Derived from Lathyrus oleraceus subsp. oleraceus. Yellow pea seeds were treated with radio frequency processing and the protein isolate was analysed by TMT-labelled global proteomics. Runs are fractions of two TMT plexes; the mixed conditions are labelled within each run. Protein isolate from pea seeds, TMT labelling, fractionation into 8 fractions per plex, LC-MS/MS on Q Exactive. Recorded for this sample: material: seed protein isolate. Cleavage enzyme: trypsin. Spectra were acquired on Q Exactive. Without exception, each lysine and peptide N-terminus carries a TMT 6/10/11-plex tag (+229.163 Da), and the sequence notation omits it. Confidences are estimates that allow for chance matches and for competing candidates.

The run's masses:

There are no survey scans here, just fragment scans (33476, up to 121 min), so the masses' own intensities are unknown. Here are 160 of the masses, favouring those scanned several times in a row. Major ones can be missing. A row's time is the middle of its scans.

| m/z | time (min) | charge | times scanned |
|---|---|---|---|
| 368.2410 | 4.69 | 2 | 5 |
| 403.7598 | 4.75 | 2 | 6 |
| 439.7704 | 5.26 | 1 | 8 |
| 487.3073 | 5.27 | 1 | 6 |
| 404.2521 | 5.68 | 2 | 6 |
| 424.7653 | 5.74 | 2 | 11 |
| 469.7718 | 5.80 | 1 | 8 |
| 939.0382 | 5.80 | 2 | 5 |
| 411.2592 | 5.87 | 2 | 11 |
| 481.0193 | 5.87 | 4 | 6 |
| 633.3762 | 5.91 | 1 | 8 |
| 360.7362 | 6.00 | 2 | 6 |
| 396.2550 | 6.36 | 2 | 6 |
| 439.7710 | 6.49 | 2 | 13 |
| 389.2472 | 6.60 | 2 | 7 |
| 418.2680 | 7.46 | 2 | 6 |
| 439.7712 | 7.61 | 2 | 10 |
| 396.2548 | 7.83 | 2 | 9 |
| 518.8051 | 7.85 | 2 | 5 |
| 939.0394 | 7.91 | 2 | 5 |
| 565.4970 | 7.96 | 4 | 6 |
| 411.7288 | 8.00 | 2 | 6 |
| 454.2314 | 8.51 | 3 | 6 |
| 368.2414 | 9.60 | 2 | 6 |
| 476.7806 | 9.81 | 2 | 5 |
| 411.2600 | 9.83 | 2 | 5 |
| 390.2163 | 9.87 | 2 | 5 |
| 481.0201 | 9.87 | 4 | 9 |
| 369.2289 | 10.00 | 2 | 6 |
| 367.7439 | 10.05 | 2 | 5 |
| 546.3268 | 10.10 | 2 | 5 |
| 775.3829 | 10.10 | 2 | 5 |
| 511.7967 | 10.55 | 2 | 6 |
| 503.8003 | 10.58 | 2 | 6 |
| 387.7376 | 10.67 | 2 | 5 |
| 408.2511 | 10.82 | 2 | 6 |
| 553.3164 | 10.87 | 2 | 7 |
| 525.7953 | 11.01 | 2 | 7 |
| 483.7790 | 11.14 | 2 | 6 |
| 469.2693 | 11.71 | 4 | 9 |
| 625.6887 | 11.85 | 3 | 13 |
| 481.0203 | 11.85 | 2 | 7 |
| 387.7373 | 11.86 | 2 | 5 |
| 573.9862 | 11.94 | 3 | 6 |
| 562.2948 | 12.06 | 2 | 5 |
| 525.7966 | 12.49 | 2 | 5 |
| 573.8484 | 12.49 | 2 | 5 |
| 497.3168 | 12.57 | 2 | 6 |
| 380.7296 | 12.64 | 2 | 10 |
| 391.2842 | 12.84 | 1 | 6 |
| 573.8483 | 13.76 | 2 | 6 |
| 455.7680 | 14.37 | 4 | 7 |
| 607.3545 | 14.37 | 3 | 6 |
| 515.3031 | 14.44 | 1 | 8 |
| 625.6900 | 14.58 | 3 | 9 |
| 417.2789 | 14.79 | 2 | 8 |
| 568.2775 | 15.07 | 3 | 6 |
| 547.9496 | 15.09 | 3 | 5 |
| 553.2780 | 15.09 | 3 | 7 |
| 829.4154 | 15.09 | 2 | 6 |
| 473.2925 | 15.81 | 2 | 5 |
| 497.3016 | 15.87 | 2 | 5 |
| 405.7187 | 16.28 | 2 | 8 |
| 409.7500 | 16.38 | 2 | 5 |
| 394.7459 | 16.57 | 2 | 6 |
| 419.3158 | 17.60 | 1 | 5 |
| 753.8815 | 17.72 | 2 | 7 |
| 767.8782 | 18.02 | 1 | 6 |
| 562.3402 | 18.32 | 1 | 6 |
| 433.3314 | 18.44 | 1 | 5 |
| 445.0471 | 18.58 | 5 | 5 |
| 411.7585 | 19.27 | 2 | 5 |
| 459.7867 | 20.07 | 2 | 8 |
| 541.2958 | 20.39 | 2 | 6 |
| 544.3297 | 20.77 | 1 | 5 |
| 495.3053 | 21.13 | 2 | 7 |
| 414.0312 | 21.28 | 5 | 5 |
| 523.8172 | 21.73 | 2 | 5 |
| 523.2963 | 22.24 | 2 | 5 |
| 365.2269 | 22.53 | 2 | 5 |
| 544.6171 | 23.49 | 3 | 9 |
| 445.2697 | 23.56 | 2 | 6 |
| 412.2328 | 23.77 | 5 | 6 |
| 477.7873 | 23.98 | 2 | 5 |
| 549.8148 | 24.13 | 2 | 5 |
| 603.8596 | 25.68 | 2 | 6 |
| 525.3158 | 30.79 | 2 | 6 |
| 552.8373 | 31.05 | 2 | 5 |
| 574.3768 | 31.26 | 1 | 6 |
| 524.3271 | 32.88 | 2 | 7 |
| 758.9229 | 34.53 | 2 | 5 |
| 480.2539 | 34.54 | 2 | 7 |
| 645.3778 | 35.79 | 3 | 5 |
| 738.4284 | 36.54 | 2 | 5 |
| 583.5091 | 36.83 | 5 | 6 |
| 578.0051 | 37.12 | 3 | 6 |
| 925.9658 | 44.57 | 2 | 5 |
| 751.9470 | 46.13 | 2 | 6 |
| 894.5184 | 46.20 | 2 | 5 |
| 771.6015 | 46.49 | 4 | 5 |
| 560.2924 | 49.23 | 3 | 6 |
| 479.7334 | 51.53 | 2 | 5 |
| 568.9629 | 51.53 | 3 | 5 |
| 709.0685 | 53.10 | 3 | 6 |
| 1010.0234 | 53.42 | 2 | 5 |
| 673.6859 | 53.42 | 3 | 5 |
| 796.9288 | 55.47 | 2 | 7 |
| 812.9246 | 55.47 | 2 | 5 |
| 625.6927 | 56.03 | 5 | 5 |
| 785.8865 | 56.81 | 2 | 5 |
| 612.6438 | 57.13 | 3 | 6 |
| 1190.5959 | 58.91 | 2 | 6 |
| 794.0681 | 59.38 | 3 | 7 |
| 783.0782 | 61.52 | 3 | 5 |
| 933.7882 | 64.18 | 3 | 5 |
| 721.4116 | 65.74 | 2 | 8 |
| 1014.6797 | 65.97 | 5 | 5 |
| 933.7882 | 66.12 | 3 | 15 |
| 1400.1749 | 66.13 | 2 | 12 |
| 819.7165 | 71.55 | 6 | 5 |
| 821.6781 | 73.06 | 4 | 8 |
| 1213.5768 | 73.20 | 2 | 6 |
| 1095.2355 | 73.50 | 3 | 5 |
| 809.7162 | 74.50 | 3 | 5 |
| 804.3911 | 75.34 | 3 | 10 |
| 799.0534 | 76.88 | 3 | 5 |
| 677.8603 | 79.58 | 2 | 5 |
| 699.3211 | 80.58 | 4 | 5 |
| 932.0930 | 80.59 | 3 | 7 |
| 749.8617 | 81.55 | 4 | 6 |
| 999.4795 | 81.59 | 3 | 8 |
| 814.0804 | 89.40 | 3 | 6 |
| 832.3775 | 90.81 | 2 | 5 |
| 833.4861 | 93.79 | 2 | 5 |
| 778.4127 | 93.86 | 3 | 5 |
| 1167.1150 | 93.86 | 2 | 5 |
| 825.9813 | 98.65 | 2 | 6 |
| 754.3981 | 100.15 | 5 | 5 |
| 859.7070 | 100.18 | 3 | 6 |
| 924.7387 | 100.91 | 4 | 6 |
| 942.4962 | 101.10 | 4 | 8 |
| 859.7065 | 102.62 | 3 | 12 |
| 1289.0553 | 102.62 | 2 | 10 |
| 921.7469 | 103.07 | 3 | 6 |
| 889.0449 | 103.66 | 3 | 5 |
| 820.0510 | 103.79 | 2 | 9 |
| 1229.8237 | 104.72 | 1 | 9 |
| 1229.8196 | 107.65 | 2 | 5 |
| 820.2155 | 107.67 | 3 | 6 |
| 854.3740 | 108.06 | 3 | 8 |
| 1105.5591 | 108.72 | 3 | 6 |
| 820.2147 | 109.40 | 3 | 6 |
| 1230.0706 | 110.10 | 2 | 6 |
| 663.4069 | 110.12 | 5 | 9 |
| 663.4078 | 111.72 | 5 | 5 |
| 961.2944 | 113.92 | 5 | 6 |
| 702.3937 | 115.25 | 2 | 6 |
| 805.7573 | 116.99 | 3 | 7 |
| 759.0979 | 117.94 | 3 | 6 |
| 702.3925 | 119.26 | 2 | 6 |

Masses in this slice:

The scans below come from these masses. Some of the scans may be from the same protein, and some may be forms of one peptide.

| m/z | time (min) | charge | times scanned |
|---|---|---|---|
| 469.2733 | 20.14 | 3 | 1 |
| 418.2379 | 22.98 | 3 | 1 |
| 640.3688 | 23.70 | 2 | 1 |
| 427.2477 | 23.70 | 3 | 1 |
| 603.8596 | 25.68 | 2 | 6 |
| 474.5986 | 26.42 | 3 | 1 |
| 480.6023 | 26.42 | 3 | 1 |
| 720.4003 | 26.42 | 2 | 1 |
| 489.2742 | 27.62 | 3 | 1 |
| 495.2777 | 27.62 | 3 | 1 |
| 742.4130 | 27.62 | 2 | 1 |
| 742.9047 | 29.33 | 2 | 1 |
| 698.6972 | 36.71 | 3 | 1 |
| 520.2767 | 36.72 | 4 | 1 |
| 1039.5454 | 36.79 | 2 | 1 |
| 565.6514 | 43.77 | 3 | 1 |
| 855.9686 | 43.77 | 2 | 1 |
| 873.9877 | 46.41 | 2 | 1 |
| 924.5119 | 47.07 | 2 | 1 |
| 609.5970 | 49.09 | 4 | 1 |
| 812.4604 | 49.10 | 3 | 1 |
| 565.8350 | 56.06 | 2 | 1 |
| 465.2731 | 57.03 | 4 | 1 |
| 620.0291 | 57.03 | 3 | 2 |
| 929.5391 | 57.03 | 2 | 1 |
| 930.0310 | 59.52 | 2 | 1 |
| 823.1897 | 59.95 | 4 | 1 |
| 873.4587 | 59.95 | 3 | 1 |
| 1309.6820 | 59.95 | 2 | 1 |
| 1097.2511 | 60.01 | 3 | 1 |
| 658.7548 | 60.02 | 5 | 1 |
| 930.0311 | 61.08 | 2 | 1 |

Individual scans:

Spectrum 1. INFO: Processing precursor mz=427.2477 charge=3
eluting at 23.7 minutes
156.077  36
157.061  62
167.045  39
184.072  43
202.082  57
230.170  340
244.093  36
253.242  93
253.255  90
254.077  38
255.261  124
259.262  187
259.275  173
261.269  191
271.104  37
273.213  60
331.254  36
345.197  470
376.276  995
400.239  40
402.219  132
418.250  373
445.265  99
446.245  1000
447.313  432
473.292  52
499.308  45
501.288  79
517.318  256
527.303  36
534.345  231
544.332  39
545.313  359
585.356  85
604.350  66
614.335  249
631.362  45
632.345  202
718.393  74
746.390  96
Annotated peaks: 376.276 is y1 +K; 447.313 is y2 +A; 534.345 is y3 +S; 345.197 is b1 +D; 446.245 is b2 +T; 545.313 is b3 +V; 632.345 is b4 +S; 746.390 is b5 +N; 631.362 is y4-NH3; 718.393 is y5-NH3; 527.303 is b3-H2O; 614.335 is b4-H2O; 418.250 is a2; 517.318 is a3; 604.350 is a4; 184.072 is internal SN-H2O; 202.082 is internal SN; 230.170 is tag ion
Leading candidate: DTVSNSAK (prob. 99%)

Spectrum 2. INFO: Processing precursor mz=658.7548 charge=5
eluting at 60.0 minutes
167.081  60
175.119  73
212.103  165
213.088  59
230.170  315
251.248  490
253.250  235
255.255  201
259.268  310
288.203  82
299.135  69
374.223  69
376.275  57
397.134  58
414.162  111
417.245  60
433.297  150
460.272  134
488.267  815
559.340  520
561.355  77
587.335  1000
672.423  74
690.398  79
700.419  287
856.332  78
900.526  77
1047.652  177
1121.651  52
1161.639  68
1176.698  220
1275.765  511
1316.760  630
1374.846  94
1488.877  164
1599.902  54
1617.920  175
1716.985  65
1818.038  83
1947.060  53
Annotated peaks: 376.275 is y1 +K; 433.297 is y2 +G; 561.355 is y3 +Q; 690.398 is y4 +E; 1047.652 is y5 +K; 1176.698 is y6 +E; 1275.765 is y7 +V; 1374.846 is y8 +V; 1488.877 is y9 +N; 1617.920 is y10 +E; 1716.985 is y11 +V; 1818.038 is y12 +T; 374.223 is b2 +GS; 488.267 is b3 +N; 587.335 is b4 +V; 700.419 is b5 +I; 1599.902 is y10-H2O; 460.272 is a3; 559.340 is a4; 672.423 is a5; 212.103 is internal PN; 299.135 is internal PNS; 414.162 is internal PNSD; 230.170 is tag ion
Leading candidate: GSNVIPNSDETETVENVVEKEQGK (prob. 99%)

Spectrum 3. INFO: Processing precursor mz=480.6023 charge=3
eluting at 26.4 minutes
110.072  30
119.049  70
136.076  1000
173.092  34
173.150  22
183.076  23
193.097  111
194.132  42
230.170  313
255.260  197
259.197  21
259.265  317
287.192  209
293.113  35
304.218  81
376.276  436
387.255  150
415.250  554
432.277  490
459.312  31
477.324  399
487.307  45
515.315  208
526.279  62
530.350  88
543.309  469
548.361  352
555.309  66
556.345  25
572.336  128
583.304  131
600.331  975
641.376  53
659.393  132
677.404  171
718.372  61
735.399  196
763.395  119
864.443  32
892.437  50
Annotated peaks: 376.276 is y1 +K; 477.324 is y2 +T; 548.361 is y3 +A; 677.404 is y4 +E; 287.192 is b1 +G; 415.250 is b2 +Q; 543.309 is b3 +Q; 600.331 is b4 +G; 763.395 is b5 +Y; 892.437 is b6 +E; 459.312 is y2-H2O; 530.350 is y3-H2O; 659.393 is y4-H2O; 526.279 is b3-NH3; 583.304 is b4-NH3; 259.197 is a1; 387.255 is a2; 515.315 is a3; 572.336 is a4; 735.399 is a5; 864.443 is a6; 173.092 is internal AT; 293.113 is internal YE; 136.076 is imm(Y); 230.170 is tag ion
Leading candidate: GQQGYEATK (prob. 99%)

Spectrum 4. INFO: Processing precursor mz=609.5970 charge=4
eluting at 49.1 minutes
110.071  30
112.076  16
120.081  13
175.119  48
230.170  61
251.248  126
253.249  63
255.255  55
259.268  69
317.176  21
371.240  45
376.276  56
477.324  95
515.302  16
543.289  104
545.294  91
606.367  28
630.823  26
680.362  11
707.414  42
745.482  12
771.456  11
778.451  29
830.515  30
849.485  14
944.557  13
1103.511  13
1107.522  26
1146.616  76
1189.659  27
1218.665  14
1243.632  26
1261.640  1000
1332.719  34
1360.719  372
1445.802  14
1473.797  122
Annotated peaks: 376.276 is y1 +K; 477.324 is y2 +T; 606.367 is y3 +E; 707.414 is y4 +T; 778.451 is y5 +A; 849.485 is y6 +A; 830.515 is b3 +KNE; 944.557 is b5 +GG; 1146.616 is b7 +SD; 1261.640 is b8 +D; 1360.719 is b9 +V; 1473.797 is b10 +I; 1243.632 is b8-H2O; 1332.719 is a9; 1445.802 is a10; 230.170 is tag ion
Leading candidate: KNEGGSDDVIIAATETK (prob. 99%)

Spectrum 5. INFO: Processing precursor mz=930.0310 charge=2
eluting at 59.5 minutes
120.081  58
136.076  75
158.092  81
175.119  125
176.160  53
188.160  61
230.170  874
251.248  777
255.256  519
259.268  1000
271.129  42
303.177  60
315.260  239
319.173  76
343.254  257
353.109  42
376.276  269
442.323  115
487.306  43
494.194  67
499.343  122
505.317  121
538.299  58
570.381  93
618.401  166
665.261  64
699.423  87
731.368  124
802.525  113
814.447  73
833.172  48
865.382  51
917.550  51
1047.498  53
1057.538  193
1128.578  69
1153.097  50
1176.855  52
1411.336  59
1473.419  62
Annotated peaks: 376.276 is y1 +K; 505.317 is y2 +E; 618.401 is y3 +L; 802.525 is y5 +AI; 917.550 is y6 +D; 343.254 is b1 +I; 442.323 is b2 +V; 499.343 is b3 +G; 570.381 is b4 +A; 699.423 is b5 +E; 814.447 is b6 +N[Deamidated]; 1057.538 is b8 +QD; 1128.578 is b9 +A; 487.306 is y2-H2O; 315.260 is a1; 230.170 is tag ion
Leading candidate: IVGAEN[Deamidated]QDAILEK (prob. 95%)

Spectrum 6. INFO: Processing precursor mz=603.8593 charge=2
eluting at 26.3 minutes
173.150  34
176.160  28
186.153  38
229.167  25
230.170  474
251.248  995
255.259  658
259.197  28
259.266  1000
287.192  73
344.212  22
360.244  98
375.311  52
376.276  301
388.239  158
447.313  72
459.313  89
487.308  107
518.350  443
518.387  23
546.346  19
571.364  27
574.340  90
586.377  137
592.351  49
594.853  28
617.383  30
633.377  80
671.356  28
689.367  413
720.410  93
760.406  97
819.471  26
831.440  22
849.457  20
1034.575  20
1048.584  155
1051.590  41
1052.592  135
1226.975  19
Annotated peaks: 376.276 is y1 +K; 447.313 is y2 +A; 518.350 is y3 +A; 633.377 is y4 +N[Deamidated]; 720.410 is y5 +S; 819.471 is y6 +V; 287.192 is b1 +G; 388.239 is b2 +T; 487.308 is b3 +V; 574.340 is b4 +S; 689.367 is b5 +N[Deamidated]; 760.406 is b6 +A; 831.440 is b7 +A; 671.356 is b5-H2O; 259.197 is a1; 360.244 is a2; 459.313 is a3; 546.346 is a4; 594.853 is prec-H2O++; 230.170 is tag ion
Leading candidate: GTVSN[Deamidated]AAK (prob. 99%)

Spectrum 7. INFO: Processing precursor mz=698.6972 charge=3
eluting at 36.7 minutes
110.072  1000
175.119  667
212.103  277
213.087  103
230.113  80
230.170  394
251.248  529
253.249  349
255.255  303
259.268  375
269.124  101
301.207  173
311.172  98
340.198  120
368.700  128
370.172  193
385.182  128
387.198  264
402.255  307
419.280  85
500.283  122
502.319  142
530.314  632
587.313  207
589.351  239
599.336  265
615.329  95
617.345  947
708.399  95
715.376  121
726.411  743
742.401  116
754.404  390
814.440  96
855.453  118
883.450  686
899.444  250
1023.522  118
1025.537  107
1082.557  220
Annotated peaks: none made
Leading candidate: unidentified

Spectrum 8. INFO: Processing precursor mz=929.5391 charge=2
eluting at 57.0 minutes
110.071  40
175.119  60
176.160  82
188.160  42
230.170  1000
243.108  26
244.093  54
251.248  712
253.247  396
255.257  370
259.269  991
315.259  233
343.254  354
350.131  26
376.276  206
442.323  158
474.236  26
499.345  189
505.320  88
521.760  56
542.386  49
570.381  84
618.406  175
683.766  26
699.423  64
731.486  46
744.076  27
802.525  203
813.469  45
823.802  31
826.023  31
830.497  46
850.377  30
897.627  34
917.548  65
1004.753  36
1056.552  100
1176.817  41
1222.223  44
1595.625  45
Compared with scan 5, the neutral mass is about 0.98 Da lighter. Shared peaks include scan 5's b3, b4, b5, y1, y2, y3, y5 and y6. Moved by the same mass: scan 5's b6 to 813.469, b8 to 1056.552.
Annotated peaks: 376.276 is y1 +K; 505.320 is y2 +E; 618.406 is y3 +L; 731.486 is y4 +I; 802.525 is y5 +A; 917.548 is y6 +D; 343.254 is b1 +I; 442.323 is b2 +V; 499.345 is b3 +G; 570.381 is b4 +A; 699.423 is b5 +E; 813.469 is b6 +N; 1056.552 is b8 +QD; 315.259 is a1; 542.386 is a4; 230.170 is tag ion
Leading candidate: IVGAENQDAILEK (prob. 99%)

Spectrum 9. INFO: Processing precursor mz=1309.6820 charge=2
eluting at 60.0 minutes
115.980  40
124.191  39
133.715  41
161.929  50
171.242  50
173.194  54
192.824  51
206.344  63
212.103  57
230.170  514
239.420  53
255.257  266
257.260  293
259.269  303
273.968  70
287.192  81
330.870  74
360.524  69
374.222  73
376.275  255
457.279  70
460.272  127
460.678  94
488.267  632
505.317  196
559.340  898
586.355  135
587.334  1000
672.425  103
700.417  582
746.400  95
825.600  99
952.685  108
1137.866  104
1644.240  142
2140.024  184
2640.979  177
Compared with scan 2, the neutral mass is about 671.39 Da lighter. The peaks in common include scan 2's b2, b3, b4, b5 and y1. Moved by the same mass: that scan's y6 to 505.317 (y2 here).
Annotated peaks: 376.275 is y1 +K; 505.317 is y2 +E; 287.192 is b1 +G; 374.222 is b2 +S; 488.267 is b3 +N; 587.334 is b4 +V; 700.417 is b5 +I; 460.272 is a3; 559.340 is a4; 672.425 is a5; 212.103 is internal PN; 230.170 is tag ion
Leading candidate: GSNVIPNSDETETVENVVEK (prob. 90%)

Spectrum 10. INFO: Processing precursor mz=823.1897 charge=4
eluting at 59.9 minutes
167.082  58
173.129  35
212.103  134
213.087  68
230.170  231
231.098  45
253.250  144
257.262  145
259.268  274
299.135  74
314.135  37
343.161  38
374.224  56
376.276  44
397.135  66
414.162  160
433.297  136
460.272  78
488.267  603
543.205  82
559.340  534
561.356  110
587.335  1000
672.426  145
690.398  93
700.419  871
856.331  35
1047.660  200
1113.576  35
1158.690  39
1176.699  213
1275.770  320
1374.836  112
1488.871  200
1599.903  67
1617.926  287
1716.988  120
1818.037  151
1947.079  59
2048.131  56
The same neutral mass as scan 2, at another charge and at about the same time. Recurring here: that scan's y5, y6, y7, y8, y9, y10, y11 and y12.
Annotated peaks: 376.276 is y1 +K; 433.297 is y2 +G; 561.356 is y3 +Q; 690.398 is y4 +E; 1047.660 is y5 +K; 1176.699 is y6 +E; 1275.770 is y7 +V; 1374.836 is y8 +V; 1488.871 is y9 +N; 1617.926 is y10 +E; 1716.988 is y11 +V; 1818.037 is y12 +T; 1947.079 is y13 +E; 2048.131 is y14 +T; 374.224 is b2 +GS; 488.267 is b3 +N; 587.335 is b4 +V; 700.419 is b5 +I; 1113.576 is b9; 1158.690 is y6-H2O; 1599.903 is y10-H2O; 460.272 is a3; 559.340 is a4; 672.426 is a5; 212.103 is internal PN; 213.087 is internal ET-H2O; 231.098 is internal ET; 299.135 is internal PNS; 343.161 is internal VEN; 414.162 is internal PNSD; 543.205 is internal PNSDE; 230.170 is tag ion
Leading candidate: GSNVIPNSDETETVENVVEKEQGK (prob. 99%)

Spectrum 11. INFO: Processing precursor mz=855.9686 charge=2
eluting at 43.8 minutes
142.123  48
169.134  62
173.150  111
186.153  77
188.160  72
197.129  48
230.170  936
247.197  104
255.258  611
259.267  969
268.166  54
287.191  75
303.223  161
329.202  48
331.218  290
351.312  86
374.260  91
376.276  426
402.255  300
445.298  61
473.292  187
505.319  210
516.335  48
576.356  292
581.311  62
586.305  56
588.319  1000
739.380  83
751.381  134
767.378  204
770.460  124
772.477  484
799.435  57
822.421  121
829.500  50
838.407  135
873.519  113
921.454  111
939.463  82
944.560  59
Annotated peaks: none made
Leading candidate: no confident match

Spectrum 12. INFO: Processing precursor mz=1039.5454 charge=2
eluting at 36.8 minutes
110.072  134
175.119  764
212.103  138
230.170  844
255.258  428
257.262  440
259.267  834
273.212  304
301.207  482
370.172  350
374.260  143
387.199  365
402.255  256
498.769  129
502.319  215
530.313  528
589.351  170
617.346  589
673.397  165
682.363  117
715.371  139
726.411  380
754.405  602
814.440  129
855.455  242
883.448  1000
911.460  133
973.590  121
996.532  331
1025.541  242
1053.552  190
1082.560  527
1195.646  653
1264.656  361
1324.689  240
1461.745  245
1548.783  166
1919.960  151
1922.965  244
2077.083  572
Annotated peaks: 175.119 is y1 +R; 387.199 is y3 +PD; 715.371 is y6 +QSL; 814.440 is y7 +V; 1025.541 is y9 +PN; 1082.560 is y10 +G; 1195.646 is y11 +L; 1324.689 is y12 +E; 1461.745 is y13 +H; 1548.783 is y14 +S; 301.207 is b1 +A; 402.255 is b2 +T; 530.313 is b3 +Q; 617.346 is b4 +S; 754.405 is b5 +H; 883.448 is b6 +E; 996.532 is b7 +L; 1053.552 is b8 +G; 1264.656 is b10 +PN; 682.363 is b11++ +V; 370.172 is y3-NH3; 911.460 is y8-NH3; 273.212 is a1; 374.260 is a2; 502.319 is a3; 589.351 is a4; 726.411 is a5; 855.455 is a6; 212.103 is internal PN; 110.072 is imm(H); 230.170 is tag ion
Leading candidate: ATQSHELGPNVQSLPDR (prob. 99%)

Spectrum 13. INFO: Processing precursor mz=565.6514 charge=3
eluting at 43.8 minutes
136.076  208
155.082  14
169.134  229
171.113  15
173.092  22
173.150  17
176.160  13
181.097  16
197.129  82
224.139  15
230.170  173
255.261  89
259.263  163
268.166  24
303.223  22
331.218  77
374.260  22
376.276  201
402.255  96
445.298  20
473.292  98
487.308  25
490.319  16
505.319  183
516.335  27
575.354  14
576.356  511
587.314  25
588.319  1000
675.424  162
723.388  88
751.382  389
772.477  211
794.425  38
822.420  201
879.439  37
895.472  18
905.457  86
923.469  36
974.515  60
Annotated peaks: 376.276 is y1 +K; 505.319 is y2 +E; 576.356 is y3 +A; 675.424 is y4 +V; 772.477 is y5 +P; 331.218 is b1 +T; 402.255 is b2 +A; 473.292 is b3 +A; 588.319 is b4 +D; 751.382 is b5 +Y; 822.420 is b6 +A; 923.469 is b7 +T; 487.308 is y2-H2O; 905.457 is b7-H2O; 303.223 is a1; 374.260 is a2; 445.298 is a3; 723.388 is a5; 794.425 is a6; 895.472 is a7; 155.082 is internal AT-H2O; 169.134 is internal PV-CO; 171.113 is internal VA; 173.092 is internal AT; 197.129 is internal PV; 268.166 is internal PVA; 136.076 is imm(Y); 230.170 is tag ion
Leading candidate: TAADYATPVAEK (prob. 99%)

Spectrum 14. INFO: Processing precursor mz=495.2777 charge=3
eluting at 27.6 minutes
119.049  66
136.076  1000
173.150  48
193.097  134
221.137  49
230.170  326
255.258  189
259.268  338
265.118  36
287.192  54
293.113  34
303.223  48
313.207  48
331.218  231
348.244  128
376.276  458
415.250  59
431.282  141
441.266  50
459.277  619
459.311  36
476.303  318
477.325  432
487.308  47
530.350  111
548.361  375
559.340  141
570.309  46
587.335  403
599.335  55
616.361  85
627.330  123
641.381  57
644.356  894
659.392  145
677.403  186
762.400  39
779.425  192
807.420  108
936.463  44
Annotated peaks: 376.276 is y1 +K; 477.325 is y2 +T; 548.361 is y3 +A; 677.403 is y4 +E; 331.218 is b1 +T; 459.277 is b2 +Q; 587.335 is b3 +Q; 644.356 is b4 +G; 807.420 is b5 +Y; 936.463 is b6 +E; 459.311 is y2-H2O; 530.350 is y3-H2O; 659.392 is y4-H2O; 441.266 is b2-H2O; 570.309 is b3-NH3; 627.330 is b4-NH3; 303.223 is a1; 431.282 is a2; 559.340 is a3; 616.361 is a4; 779.425 is a5; 265.118 is internal YE-CO; 293.113 is internal YE; 136.076 is imm(Y); 230.170 is tag ion
Leading candidate: TQQGYEATK (prob. 99%)

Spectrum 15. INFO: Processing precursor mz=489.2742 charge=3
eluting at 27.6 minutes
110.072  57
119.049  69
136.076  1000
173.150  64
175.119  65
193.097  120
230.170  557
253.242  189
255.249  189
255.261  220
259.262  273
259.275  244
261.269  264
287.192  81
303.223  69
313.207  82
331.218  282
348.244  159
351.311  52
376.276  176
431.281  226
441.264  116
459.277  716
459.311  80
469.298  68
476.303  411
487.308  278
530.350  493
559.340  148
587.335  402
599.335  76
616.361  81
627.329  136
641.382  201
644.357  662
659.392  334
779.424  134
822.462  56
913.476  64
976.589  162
Compared with scan 14, the neutral mass is about 18.01 Da lighter. Recurring here: that scan's b1, b2, b3, b4 and y1. Moved by the same mass: scan 14's y2 to 459.311, y3 to 530.350, y4 to 659.392.
Annotated peaks: 376.276 is y1 +K; 459.311 is y2 +T[Dehydrated]; 530.350 is y3 +A; 659.392 is y4 +E; 822.462 is y5 +Y; 331.218 is b1 +T; 459.277 is b2 +Q; 587.335 is b3 +Q; 644.357 is b4 +G; 641.382 is y4-H2O; 441.264 is b2-H2O; 627.329 is b4-NH3; 303.223 is a1; 431.281 is a2; 559.340 is a3; 616.361 is a4; 136.076 is imm(Y); 230.170 is tag ion
Leading candidate: TQQGYEAT[Dehydrated]K (prob. 90%)

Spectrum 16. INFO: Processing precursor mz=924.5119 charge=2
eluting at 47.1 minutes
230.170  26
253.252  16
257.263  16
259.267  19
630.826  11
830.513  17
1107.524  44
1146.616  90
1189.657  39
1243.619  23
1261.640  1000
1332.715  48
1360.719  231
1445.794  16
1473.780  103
Against scan 4, the neutral mass is about 587.35 Da lighter. Shared peaks include that scan's b3, b7, b8 and b9.
Annotated peaks: 830.513 is b3 +KNE; 1146.616 is b7; 1261.640 is b8 +D; 1360.719 is b9 +V; 1332.715 is a9; 230.170 is tag ion
Leading candidate: KNEGGSDDVIIAAT (prob. 90%)

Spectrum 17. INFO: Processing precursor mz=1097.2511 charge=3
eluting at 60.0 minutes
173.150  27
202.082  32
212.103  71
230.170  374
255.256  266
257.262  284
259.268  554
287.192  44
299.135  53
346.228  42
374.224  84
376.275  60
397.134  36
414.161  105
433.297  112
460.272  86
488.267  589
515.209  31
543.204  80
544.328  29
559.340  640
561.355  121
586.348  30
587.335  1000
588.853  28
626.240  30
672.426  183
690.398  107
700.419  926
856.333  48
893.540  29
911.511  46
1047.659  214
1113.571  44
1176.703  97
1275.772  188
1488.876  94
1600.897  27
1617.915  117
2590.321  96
Same neutral mass as scan 10, at another charge and at about the same time. The peaks in common include that scan's y2, y3, y4, y5, y6, y7, y9 and y10.
Annotated peaks: 376.275 is y1 +K; 433.297 is y2 +G; 561.355 is y3 +Q; 690.398 is y4 +E; 1047.659 is y5 +K; 1176.703 is y6 +E; 588.853 is y6++; 1275.772 is y7 +V; 1488.876 is y9 +NV; 1617.915 is y10 +E; 2590.321 is y19; 287.192 is b1 +G; 374.224 is b2 +S; 488.267 is b3 +N; 587.335 is b4 +V; 700.419 is b5 +I; 911.511 is b7 +PN; 1113.571 is b9 +SD; 544.328 is y3-NH3; 1600.897 is y10-NH3; 346.228 is a2; 460.272 is a3; 559.340 is a4; 672.426 is a5; 202.082 is internal SN; 212.103 is internal PN; 299.135 is internal PNS; 414.161 is internal PNSD; 543.204 is internal PNSDE; 230.170 is tag ion
Leading candidate: GSNVIPNSDETETVENVVEKEQGK (prob. 99%)

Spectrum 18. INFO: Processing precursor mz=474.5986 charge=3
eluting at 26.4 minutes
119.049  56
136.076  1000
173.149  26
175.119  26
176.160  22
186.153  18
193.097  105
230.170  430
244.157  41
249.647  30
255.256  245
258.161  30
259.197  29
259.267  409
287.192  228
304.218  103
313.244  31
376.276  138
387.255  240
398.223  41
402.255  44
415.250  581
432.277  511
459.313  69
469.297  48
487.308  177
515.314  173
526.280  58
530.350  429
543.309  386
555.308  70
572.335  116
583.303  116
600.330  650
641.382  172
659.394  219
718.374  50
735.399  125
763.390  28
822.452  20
Compared with scan 3, the neutral mass is about 18.01 Da lighter. Shared peaks include scan 3's b1, b2, b3, b4, b5 and y1. Moved by the same mass: scan 3's y2 to 459.313, y3 to 530.350, y4 to 659.394.
Annotated peaks: 376.276 is y1 +K; 459.313 is y2 +T[Dehydrated]; 530.350 is y3 +A; 659.394 is y4 +E; 822.452 is y5 +Y; 287.192 is b1 +G; 415.250 is b2 +Q; 543.309 is b3 +Q; 600.330 is b4 +G; 763.390 is b5 +Y; 641.382 is y4-H2O; 398.223 is b2-NH3; 526.280 is b3-NH3; 583.303 is b4-NH3; 259.197 is a1; 387.255 is a2; 515.314 is a3; 572.335 is a4; 735.399 is a5; 136.076 is imm(Y); 230.170 is tag ion
Leading candidate: GQQGYEAT[Dehydrated]K (prob. 90%)

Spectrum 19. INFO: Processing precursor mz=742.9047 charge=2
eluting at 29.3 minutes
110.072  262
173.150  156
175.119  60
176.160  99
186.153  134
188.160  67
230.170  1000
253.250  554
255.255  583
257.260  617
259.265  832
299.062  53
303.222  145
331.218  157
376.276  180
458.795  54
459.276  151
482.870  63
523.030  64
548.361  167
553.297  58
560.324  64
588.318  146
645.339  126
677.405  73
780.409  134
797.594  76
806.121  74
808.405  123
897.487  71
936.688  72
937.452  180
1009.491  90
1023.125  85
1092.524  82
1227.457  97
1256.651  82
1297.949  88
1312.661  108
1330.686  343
Compared with scan 14, the neutral mass is about 0.98 Da heavier. The peaks in common include that scan's b1, b2, y1, y3 and y4. Moved by the same mass: that scan's b3 to 588.318, b4 to 645.339, b5 to 808.405, b6 to 937.452.
Annotated peaks: 376.276 is y1 +K; 548.361 is y3 +AT; 677.405 is y4 +E; 897.487 is y6 +GY; 331.218 is b1 +T; 459.276 is b2 +Q; 588.318 is b3 +Q[Deamidated]; 645.339 is b4 +G; 808.405 is b5 +Y; 937.452 is b6 +E; 303.222 is a1; 560.324 is a3; 780.409 is a5; 230.170 is tag ion
Leading candidate: TQQ[Deamidated]GYEATK (prob. 98%)

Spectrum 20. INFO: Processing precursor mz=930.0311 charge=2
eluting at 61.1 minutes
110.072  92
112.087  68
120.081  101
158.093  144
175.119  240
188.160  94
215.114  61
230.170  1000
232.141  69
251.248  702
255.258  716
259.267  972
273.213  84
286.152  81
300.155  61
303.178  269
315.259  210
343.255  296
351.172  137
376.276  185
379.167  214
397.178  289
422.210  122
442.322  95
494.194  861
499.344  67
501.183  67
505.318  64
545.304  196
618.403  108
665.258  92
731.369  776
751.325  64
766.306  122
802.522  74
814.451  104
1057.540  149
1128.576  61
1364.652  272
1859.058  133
Same precursor as scan 5, but 2 min later. Shared peaks include that scan's b3, b6, b8, b9, y1, y2, y3 and y5.
Annotated peaks: 376.276 is y1 +K; 505.318 is y2 +E; 618.403 is y3 +L; 802.522 is y5 +AI; 343.255 is b1 +I; 442.322 is b2 +V; 499.344 is b3 +G; 814.451 is b6 +AEN[Deamidated]; 1057.540 is b8 +QD; 1128.576 is b9 +A; 315.259 is a1; 1859.058 is prec; 230.170 is tag ion
Leading candidate: IVGAEN[Deamidated]QDAILEK (prob. 85%)

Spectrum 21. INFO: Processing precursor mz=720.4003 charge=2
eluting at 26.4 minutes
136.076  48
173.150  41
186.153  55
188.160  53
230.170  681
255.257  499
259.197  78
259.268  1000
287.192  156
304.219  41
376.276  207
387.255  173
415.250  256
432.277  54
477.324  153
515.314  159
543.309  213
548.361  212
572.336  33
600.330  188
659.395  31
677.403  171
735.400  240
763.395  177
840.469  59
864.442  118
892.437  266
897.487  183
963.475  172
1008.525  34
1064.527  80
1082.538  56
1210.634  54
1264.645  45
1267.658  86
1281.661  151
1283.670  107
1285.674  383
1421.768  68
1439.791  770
Same neutral mass as scan 3, in a different charge state and at about the same time. Recurring here: scan 3's b3, b4, b5, b6, y1, y2, y3 and y4.
Annotated peaks: 376.276 is y1 +K; 477.324 is y2 +T; 548.361 is y3 +A; 677.403 is y4 +E; 840.469 is y5 +Y; 897.487 is y6 +G; 287.192 is b1 +G; 415.250 is b2 +Q; 543.309 is b3 +Q; 600.330 is b4 +G; 763.395 is b5 +Y; 892.437 is b6 +E; 963.475 is b7 +A; 1064.527 is b8 +T; 659.395 is y4-H2O; 1008.525 is y7-NH3; 259.197 is a1; 387.255 is a2; 515.314 is a3; 572.336 is a4; 735.400 is a5; 864.442 is a6; 1439.791 is prec; 136.076 is imm(Y); 230.170 is tag ion
Leading candidate: GQQGYEATK (prob. 99%)

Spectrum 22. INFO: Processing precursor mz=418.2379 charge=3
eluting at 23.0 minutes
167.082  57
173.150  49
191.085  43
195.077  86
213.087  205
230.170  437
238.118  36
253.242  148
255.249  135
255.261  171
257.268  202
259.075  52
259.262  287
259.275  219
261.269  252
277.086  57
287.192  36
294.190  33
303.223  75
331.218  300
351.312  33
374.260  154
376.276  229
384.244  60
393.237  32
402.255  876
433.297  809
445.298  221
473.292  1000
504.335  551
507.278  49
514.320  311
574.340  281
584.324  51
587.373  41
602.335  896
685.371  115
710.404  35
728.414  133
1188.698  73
Annotated peaks: 376.276 is y1 +K; 433.297 is y2 +G; 504.335 is y3 +A; 331.218 is b1 +T; 402.255 is b2 +A; 473.292 is b3 +A; 602.335 is b4 +E; 587.373 is y4-CH4SO; 384.244 is b2-H2O; 584.324 is b4-H2O; 685.371 is b5-CH4SO; 303.223 is a1; 374.260 is a2; 445.298 is a3; 574.340 is a4; 259.075 is internal EM[Oxidation]-H2O; 277.086 is internal EM[Oxidation]; 230.170 is tag ion
Leading candidate: TAAEM[Oxidation]AGK (prob. 99%)

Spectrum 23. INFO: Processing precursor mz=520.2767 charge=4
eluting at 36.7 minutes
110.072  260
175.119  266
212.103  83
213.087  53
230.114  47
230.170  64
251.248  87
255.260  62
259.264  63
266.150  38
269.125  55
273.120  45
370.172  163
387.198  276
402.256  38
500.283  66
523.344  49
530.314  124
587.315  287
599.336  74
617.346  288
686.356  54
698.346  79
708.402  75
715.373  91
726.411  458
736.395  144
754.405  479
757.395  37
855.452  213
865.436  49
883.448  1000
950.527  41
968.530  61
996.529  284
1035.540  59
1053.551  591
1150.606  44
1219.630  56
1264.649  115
The same neutral mass as scan 12, at another charge and at about the same time. The peaks in common include that scan's b5, b6, b7, b8, b10, y1, y3 and y6.
Annotated peaks: 175.119 is y1 +R; 387.198 is y3 +PD; 500.283 is y4 +L; 587.315 is y5 +S; 715.373 is y6 +Q; 402.256 is b2 +AT; 530.314 is b3 +Q; 617.346 is b4 +S; 754.405 is b5 +H; 883.448 is b6 +E; 996.529 is b7 +L; 1053.551 is b8 +G; 1150.606 is b9 +P; 1264.649 is b10 +N; 273.120 is y2-NH3; 370.172 is y3-NH3; 698.346 is y6-NH3; 599.336 is b4-H2O; 736.395 is b5-H2O; 865.436 is b6-H2O; 1035.540 is b8-H2O; 726.411 is a5; 855.452 is a6; 212.103 is internal PN; 213.087 is internal PD; 230.114 is internal TQ; 269.125 is internal GPN; 110.072 is imm(H); 230.170 is tag ion
Leading candidate: ATQSHELGPNVQSLPDR (prob. 99%)

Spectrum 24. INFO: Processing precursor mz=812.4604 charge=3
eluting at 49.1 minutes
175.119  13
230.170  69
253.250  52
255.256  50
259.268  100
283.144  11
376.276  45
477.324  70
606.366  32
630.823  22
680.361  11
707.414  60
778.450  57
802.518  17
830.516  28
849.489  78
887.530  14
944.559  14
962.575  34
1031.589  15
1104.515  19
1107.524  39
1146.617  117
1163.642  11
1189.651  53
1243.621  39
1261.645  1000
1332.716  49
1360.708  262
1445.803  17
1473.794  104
Same neutral mass as scan 4, at another charge and at about the same time. The peaks in common include that scan's b9, b10, y1, y2, y3, y4, y5 and y6.
Annotated peaks: 376.276 is y1 +K; 477.324 is y2 +T; 606.366 is y3 +E; 707.414 is y4 +T; 778.450 is y5 +A; 849.489 is y6 +A; 962.575 is y7 +I; 830.516 is b3 +KNE; 887.530 is b4 +G; 944.559 is b5 +G; 1031.589 is b6 +S; 1146.617 is b7 +D; 1261.645 is b8 +D; 1360.708 is b9 +V; 1473.794 is b10 +I; 802.518 is a3; 1332.716 is a9; 1445.803 is a10; 230.170 is tag ion
Leading candidate: KNEGGSDDVIIAATETK (prob. 99%)

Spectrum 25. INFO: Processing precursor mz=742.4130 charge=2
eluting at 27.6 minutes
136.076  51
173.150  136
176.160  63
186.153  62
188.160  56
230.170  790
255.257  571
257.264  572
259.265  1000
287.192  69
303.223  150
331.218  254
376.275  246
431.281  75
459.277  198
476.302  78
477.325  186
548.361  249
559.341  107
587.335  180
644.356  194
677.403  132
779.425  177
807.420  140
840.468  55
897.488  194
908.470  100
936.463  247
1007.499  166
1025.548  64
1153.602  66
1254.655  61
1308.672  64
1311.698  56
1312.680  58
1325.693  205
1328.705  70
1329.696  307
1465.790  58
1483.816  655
The same neutral mass as scan 14, in a different charge state and at about the same time. Recurring here: that scan's b3, b4, b5, b6, y1, y2, y3 and y4.
Annotated peaks: 376.275 is y1 +K; 477.325 is y2 +T; 548.361 is y3 +A; 677.403 is y4 +E; 840.468 is y5 +Y; 897.488 is y6 +G; 1025.548 is y7 +Q; 1153.602 is y8 +Q; 331.218 is b1 +T; 459.277 is b2 +Q; 587.335 is b3 +Q; 644.356 is b4 +G; 807.420 is b5 +Y; 936.463 is b6 +E; 1007.499 is b7 +A; 303.223 is a1; 431.281 is a2; 559.341 is a3; 779.425 is a5; 908.470 is a6; 1483.816 is prec; 136.076 is imm(Y); 230.170 is tag ion
Leading candidate: TQQGYEATK (prob. 99%)

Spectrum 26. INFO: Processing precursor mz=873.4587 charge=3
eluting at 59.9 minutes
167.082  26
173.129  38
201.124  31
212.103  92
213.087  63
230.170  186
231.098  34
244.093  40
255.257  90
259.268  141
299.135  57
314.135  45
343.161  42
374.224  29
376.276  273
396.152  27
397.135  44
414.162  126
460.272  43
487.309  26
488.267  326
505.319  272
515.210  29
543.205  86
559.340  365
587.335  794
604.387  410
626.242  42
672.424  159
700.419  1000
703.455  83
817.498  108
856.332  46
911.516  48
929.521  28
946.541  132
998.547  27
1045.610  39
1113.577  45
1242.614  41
Same neutral mass as scan 9, at another charge and at about the same time. Shared peaks include that scan's b2, b3, b4, b5, y1 and y2.
Annotated peaks: 376.276 is y1 +K; 505.319 is y2 +E; 604.387 is y3 +V; 703.455 is y4 +V; 817.498 is y5 +N; 946.541 is y6 +E; 1045.610 is y7 +V; 374.224 is b2 +GS; 488.267 is b3 +N; 587.335 is b4 +V; 700.419 is b5 +I; 911.516 is b7 +PN; 998.547 is b8 +S; 1113.577 is b9 +D; 1242.614 is b10 +E; 487.309 is y2-H2O; 929.521 is y6-NH3; 460.272 is a3; 559.340 is a4; 672.424 is a5; 173.129 is internal TV-CO; 201.124 is internal TV; 212.103 is internal PN; 213.087 is internal ET-H2O; 231.098 is internal ET; 244.093 is internal EN; 299.135 is internal PNS; 343.161 is internal VEN; 414.162 is internal PNSD; 543.205 is internal PNSDE; 230.170 is tag ion
Leading candidate: GSNVIPNSDETETVENVVEK (prob. 99%)

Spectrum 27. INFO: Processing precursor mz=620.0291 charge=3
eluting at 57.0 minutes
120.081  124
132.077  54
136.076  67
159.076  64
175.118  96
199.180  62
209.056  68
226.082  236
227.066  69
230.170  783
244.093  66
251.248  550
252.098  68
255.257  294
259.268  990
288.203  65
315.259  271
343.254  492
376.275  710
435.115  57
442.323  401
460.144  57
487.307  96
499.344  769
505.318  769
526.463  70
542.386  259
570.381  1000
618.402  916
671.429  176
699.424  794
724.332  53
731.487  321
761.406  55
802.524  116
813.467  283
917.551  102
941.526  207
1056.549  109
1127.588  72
Same neutral mass as scan 8, in a different charge state and at about the same time. The peaks in common include that scan's b6, b8, y1, y2, y3, y4, y5 and y6.
Annotated peaks: 376.275 is y1 +K; 505.318 is y2 +E; 618.402 is y3 +L; 731.487 is y4 +I; 802.524 is y5 +A; 917.551 is y6 +D; 343.254 is b1 +I; 442.323 is b2 +V; 499.344 is b3 +G; 570.381 is b4 +A; 699.424 is b5 +E; 813.467 is b6 +N; 941.526 is b7 +Q; 1056.549 is b8 +D; 1127.588 is b9 +A; 487.307 is y2-H2O; 315.259 is a1; 542.386 is a4; 671.429 is a5; 226.082 is internal EN-H2O; 244.093 is internal EN; 230.170 is tag ion
Leading candidate: IVGAENQDAILEK (prob. 99%)

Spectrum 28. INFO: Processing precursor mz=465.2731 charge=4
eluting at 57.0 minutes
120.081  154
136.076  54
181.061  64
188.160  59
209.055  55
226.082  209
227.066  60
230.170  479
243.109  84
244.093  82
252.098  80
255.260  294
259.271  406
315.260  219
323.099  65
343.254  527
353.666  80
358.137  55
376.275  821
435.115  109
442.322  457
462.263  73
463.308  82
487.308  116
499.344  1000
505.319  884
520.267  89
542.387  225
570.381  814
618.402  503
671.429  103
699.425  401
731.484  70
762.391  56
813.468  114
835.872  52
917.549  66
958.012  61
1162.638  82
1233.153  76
The same neutral mass as scan 8, at another charge and at about the same time. The peaks in common include scan 8's b4, b5, b6, y1, y2, y3, y4 and y6.
Annotated peaks: 376.275 is y1 +K; 505.319 is y2 +E; 618.402 is y3 +L; 731.484 is y4 +I; 917.549 is y6 +DA; 343.254 is b1 +I; 442.322 is b2 +V; 499.344 is b3 +G; 570.381 is b4 +A; 699.425 is b5 +E; 813.468 is b6 +N; 487.308 is y2-H2O; 315.260 is a1; 542.387 is a4; 671.429 is a5; 226.082 is internal EN-H2O; 243.109 is internal NQ; 244.093 is internal EN; 358.137 is internal NQD; 230.170 is tag ion
Leading candidate: IVGAENQDAILEK (prob. 99%)

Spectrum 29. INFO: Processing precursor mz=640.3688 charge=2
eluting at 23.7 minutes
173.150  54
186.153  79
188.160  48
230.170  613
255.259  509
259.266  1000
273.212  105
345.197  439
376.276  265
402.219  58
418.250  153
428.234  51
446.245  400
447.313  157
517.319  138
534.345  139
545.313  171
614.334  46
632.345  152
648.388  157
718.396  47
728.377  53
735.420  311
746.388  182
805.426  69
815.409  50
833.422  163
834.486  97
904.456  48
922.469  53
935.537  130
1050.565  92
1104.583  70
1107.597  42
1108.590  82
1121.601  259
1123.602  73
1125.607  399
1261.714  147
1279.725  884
Same neutral mass as scan 1, in a different charge state and at about the same time. Shared peaks include scan 1's b1, b2, b3, b4, b5, y1, y2 and y3.
Annotated peaks: 376.276 is y1 +K; 447.313 is y2 +A; 534.345 is y3 +S; 648.388 is y4 +N; 735.420 is y5 +S; 834.486 is y6 +V; 935.537 is y7 +T; 345.197 is b1 +D; 446.245 is b2 +T; 545.313 is b3 +V; 632.345 is b4 +S; 746.388 is b5 +N; 833.422 is b6 +S; 904.456 is b7 +A; 718.396 is y5-NH3; 428.234 is b2-H2O; 614.334 is b4-H2O; 728.377 is b5-H2O; 815.409 is b6-H2O; 418.250 is a2; 517.319 is a3; 805.426 is a6; 1279.725 is prec; 230.170 is tag ion
Leading candidate: DTVSNSAK (prob. 99%)

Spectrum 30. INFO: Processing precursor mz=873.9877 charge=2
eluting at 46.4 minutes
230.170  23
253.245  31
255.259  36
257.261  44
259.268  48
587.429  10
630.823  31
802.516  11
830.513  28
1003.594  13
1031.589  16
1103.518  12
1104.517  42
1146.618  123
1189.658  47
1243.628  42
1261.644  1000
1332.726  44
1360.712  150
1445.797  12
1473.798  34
Against scan 16, the neutral mass is about 101.05 Da lighter. The peaks in common include scan 16's b3, b7, b8 and b9.
Annotated peaks: 587.429 is b1 +K; 830.513 is b3 +NE; 1031.589 is b6 +GGS; 1146.618 is b7 +D; 1261.644 is b8 +D; 1360.712 is b9 +V; 1473.798 is b10 +I; 1243.628 is b8-H2O; 802.516 is a3; 1003.594 is a6; 1332.726 is a9; 1445.797 is a10; 230.170 is tag ion
Leading candidate: KNEGGSDDVIIAA (prob. 99%)

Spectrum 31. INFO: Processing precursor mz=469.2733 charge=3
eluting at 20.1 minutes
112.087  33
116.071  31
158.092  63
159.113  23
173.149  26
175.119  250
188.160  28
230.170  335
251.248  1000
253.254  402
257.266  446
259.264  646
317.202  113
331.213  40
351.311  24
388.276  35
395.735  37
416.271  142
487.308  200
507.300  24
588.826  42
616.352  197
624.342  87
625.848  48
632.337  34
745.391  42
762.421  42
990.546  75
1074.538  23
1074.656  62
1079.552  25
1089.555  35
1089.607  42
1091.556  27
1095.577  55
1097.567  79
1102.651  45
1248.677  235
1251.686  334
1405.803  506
Annotated peaks: 175.119 is y1 +R; 331.213 is y3++ +KE; 395.735 is y4++ +E; 990.546 is y6 +AE; 1089.607 is y7 +V; 317.202 is b1 +S; 416.271 is b2 +V; 487.308 is b3 +A; 616.352 is b4 +E; 745.391 is b5 +E; 1102.651 is b6 +K; 158.092 is y1-NH3; 388.276 is a2; 1074.656 is a6; 1405.803 is prec; 112.087 is imm(R-NH3); 230.170 is tag ion
Leading candidate: SVAEEKER (prob. 99%)

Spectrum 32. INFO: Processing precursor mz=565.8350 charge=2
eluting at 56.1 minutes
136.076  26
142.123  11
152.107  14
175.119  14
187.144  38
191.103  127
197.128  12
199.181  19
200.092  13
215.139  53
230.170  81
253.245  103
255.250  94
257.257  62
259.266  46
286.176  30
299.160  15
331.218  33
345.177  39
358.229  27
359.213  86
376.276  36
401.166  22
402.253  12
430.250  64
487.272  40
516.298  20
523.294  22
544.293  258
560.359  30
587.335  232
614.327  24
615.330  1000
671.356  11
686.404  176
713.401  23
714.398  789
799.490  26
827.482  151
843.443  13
Annotated peaks: 191.103 is y2 +TA; 359.213 is b1 +E; 430.250 is b2 +A; 487.272 is b3 +G; 544.293 is b4 +G; 615.330 is b5 +A; 714.398 is b6 +V; 827.482 is b7 +I; 286.176 is y3-H2O; 331.218 is a1; 402.253 is a2; 516.298 is a4; 587.335 is a5; 686.404 is a6; 799.490 is a7; 187.144 is internal LT-CO; 197.128 is internal LT-H2O; 215.139 is internal LT; 230.170 is tag ion
Leading candidate: EAGGAVILTA (prob. 75%); or EAGGAVLLTA (prob. 25%)
These differ only by I and L, which have the same mass.

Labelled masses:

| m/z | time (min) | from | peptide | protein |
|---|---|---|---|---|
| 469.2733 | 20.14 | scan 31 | SVAEEKER | Seed biotin-containing protein SBP65 (A0A9D4X1H4) |
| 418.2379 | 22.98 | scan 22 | TAAEM[Oxidation]AGK | Seed biotin-containing protein SBP65 (A0A9D4X1H4) |
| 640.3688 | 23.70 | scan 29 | DTVSNSAK | Seed biotin-containing protein SBP65 (A0A9D4X1H4) |
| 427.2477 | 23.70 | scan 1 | DTVSNSAK | Seed biotin-containing protein SBP65 (A0A9D4X1H4) |
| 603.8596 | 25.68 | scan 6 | GTVSN[Deamidated]AAK | Seed biotin-containing protein SBP65 (A0A9D4X1H4) |
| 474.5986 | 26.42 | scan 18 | GQQGYEAT[Dehydrated]K | Seed biotin-containing protein SBP65 (A0A9D4X1H4) |
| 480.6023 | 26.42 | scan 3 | GQQGYEATK | Seed biotin-containing protein SBP65 (A0A9D4X1H4) |
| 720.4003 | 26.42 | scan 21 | GQQGYEATK | Seed biotin-containing protein SBP65 (A0A9D4X1H4) |
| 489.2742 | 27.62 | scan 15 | TQQGYEAT[Dehydrated]K | Seed biotin-containing protein SBP65 (A0A9D4X1H4) |
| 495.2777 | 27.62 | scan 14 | TQQGYEATK | Seed biotin-containing protein SBP65 (A0A9D4X1H4) |
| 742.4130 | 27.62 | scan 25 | TQQGYEATK | Seed biotin-containing protein SBP65 (A0A9D4X1H4) |
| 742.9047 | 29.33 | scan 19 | TQQ[Deamidated]GYEATK | Seed biotin-containing protein SBP65 (A0A9D4X1H4) |
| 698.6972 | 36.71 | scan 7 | unknown | - |
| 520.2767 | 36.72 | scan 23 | ATQSHELGPNVQSLPDR | Seed biotin-containing protein SBP65 (A0A9D4X1H4) |
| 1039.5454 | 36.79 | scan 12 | ATQSHELGPNVQSLPDR | Seed biotin-containing protein SBP65 (A0A9D4X1H4) |
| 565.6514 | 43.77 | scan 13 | TAADYATPVAEK | Seed biotin-containing protein SBP65 (A0A9D4X1H4) |
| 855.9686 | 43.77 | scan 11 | unknown | - |
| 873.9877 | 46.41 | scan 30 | KNEGGSDDVIIAA | Seed biotin-containing protein SBP65 (A0A9D4X1H4) |
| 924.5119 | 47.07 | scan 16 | KNEGGSDDVIIAAT | Seed biotin-containing protein SBP65 (A0A9D4X1H4) |
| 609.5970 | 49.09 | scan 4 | KNEGGSDDVIIAATETK | Seed biotin-containing protein SBP65 (A0A9D4X1H4) |
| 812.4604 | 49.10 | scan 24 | KNEGGSDDVIIAATETK | Seed biotin-containing protein SBP65 (A0A9D4X1H4) |
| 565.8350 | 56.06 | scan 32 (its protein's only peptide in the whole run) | EAGGAVILTA (I or L uncertain) | 60S ribosomal protein L27a-3 (A0A9D4WSY8) (rests on one peptide) |
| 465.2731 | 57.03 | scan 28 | IVGAENQDAILEK | Seed biotin-containing protein SBP65 (A0A9D4X1H4) |
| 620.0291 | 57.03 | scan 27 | IVGAENQDAILEK | Seed biotin-containing protein SBP65 (A0A9D4X1H4) |
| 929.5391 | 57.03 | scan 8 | IVGAENQDAILEK | Seed biotin-containing protein SBP65 (A0A9D4X1H4) |
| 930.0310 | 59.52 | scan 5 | IVGAEN[Deamidated]QDAILEK | Seed biotin-containing protein SBP65 (A0A9D4X1H4) |
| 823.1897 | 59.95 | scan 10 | GSNVIPNSDETETVENVVEKEQGK | Seed biotin-containing protein SBP65 (A0A9D4X1H4) |
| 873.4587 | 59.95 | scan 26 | GSNVIPNSDETETVENVVEK | Seed biotin-containing protein SBP65 (A0A9D4X1H4) |
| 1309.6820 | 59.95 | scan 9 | GSNVIPNSDETETVENVVEK | Seed biotin-containing protein SBP65 (A0A9D4X1H4) |
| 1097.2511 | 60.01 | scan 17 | GSNVIPNSDETETVENVVEKEQGK | Seed biotin-containing protein SBP65 (A0A9D4X1H4) |
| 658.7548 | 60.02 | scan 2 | GSNVIPNSDETETVENVVEKEQGK | Seed biotin-containing protein SBP65 (A0A9D4X1H4) |
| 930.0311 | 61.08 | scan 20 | IVGAEN[Deamidated]QDAILEK | Seed biotin-containing protein SBP65 (A0A9D4X1H4) |

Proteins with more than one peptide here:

- Scans 1, 2, 3, 4, 5, 6, 8, 9, 10, 12, 13, 14, 15, 16, 17, 18, 19, 20, 21, 22, 23, 24, 25, 26, 27, 28, 29, 30 and 31: 14 peptides of Seed biotin-containing protein SBP65 (KIW84_057599, A0A9D4X1H4). These scans cover residues 73-89, 167-187, 227-234, 262-270, 304-311, 328-336, 345-356, 381-388, 530-553 and 568-584 of its 584 residues.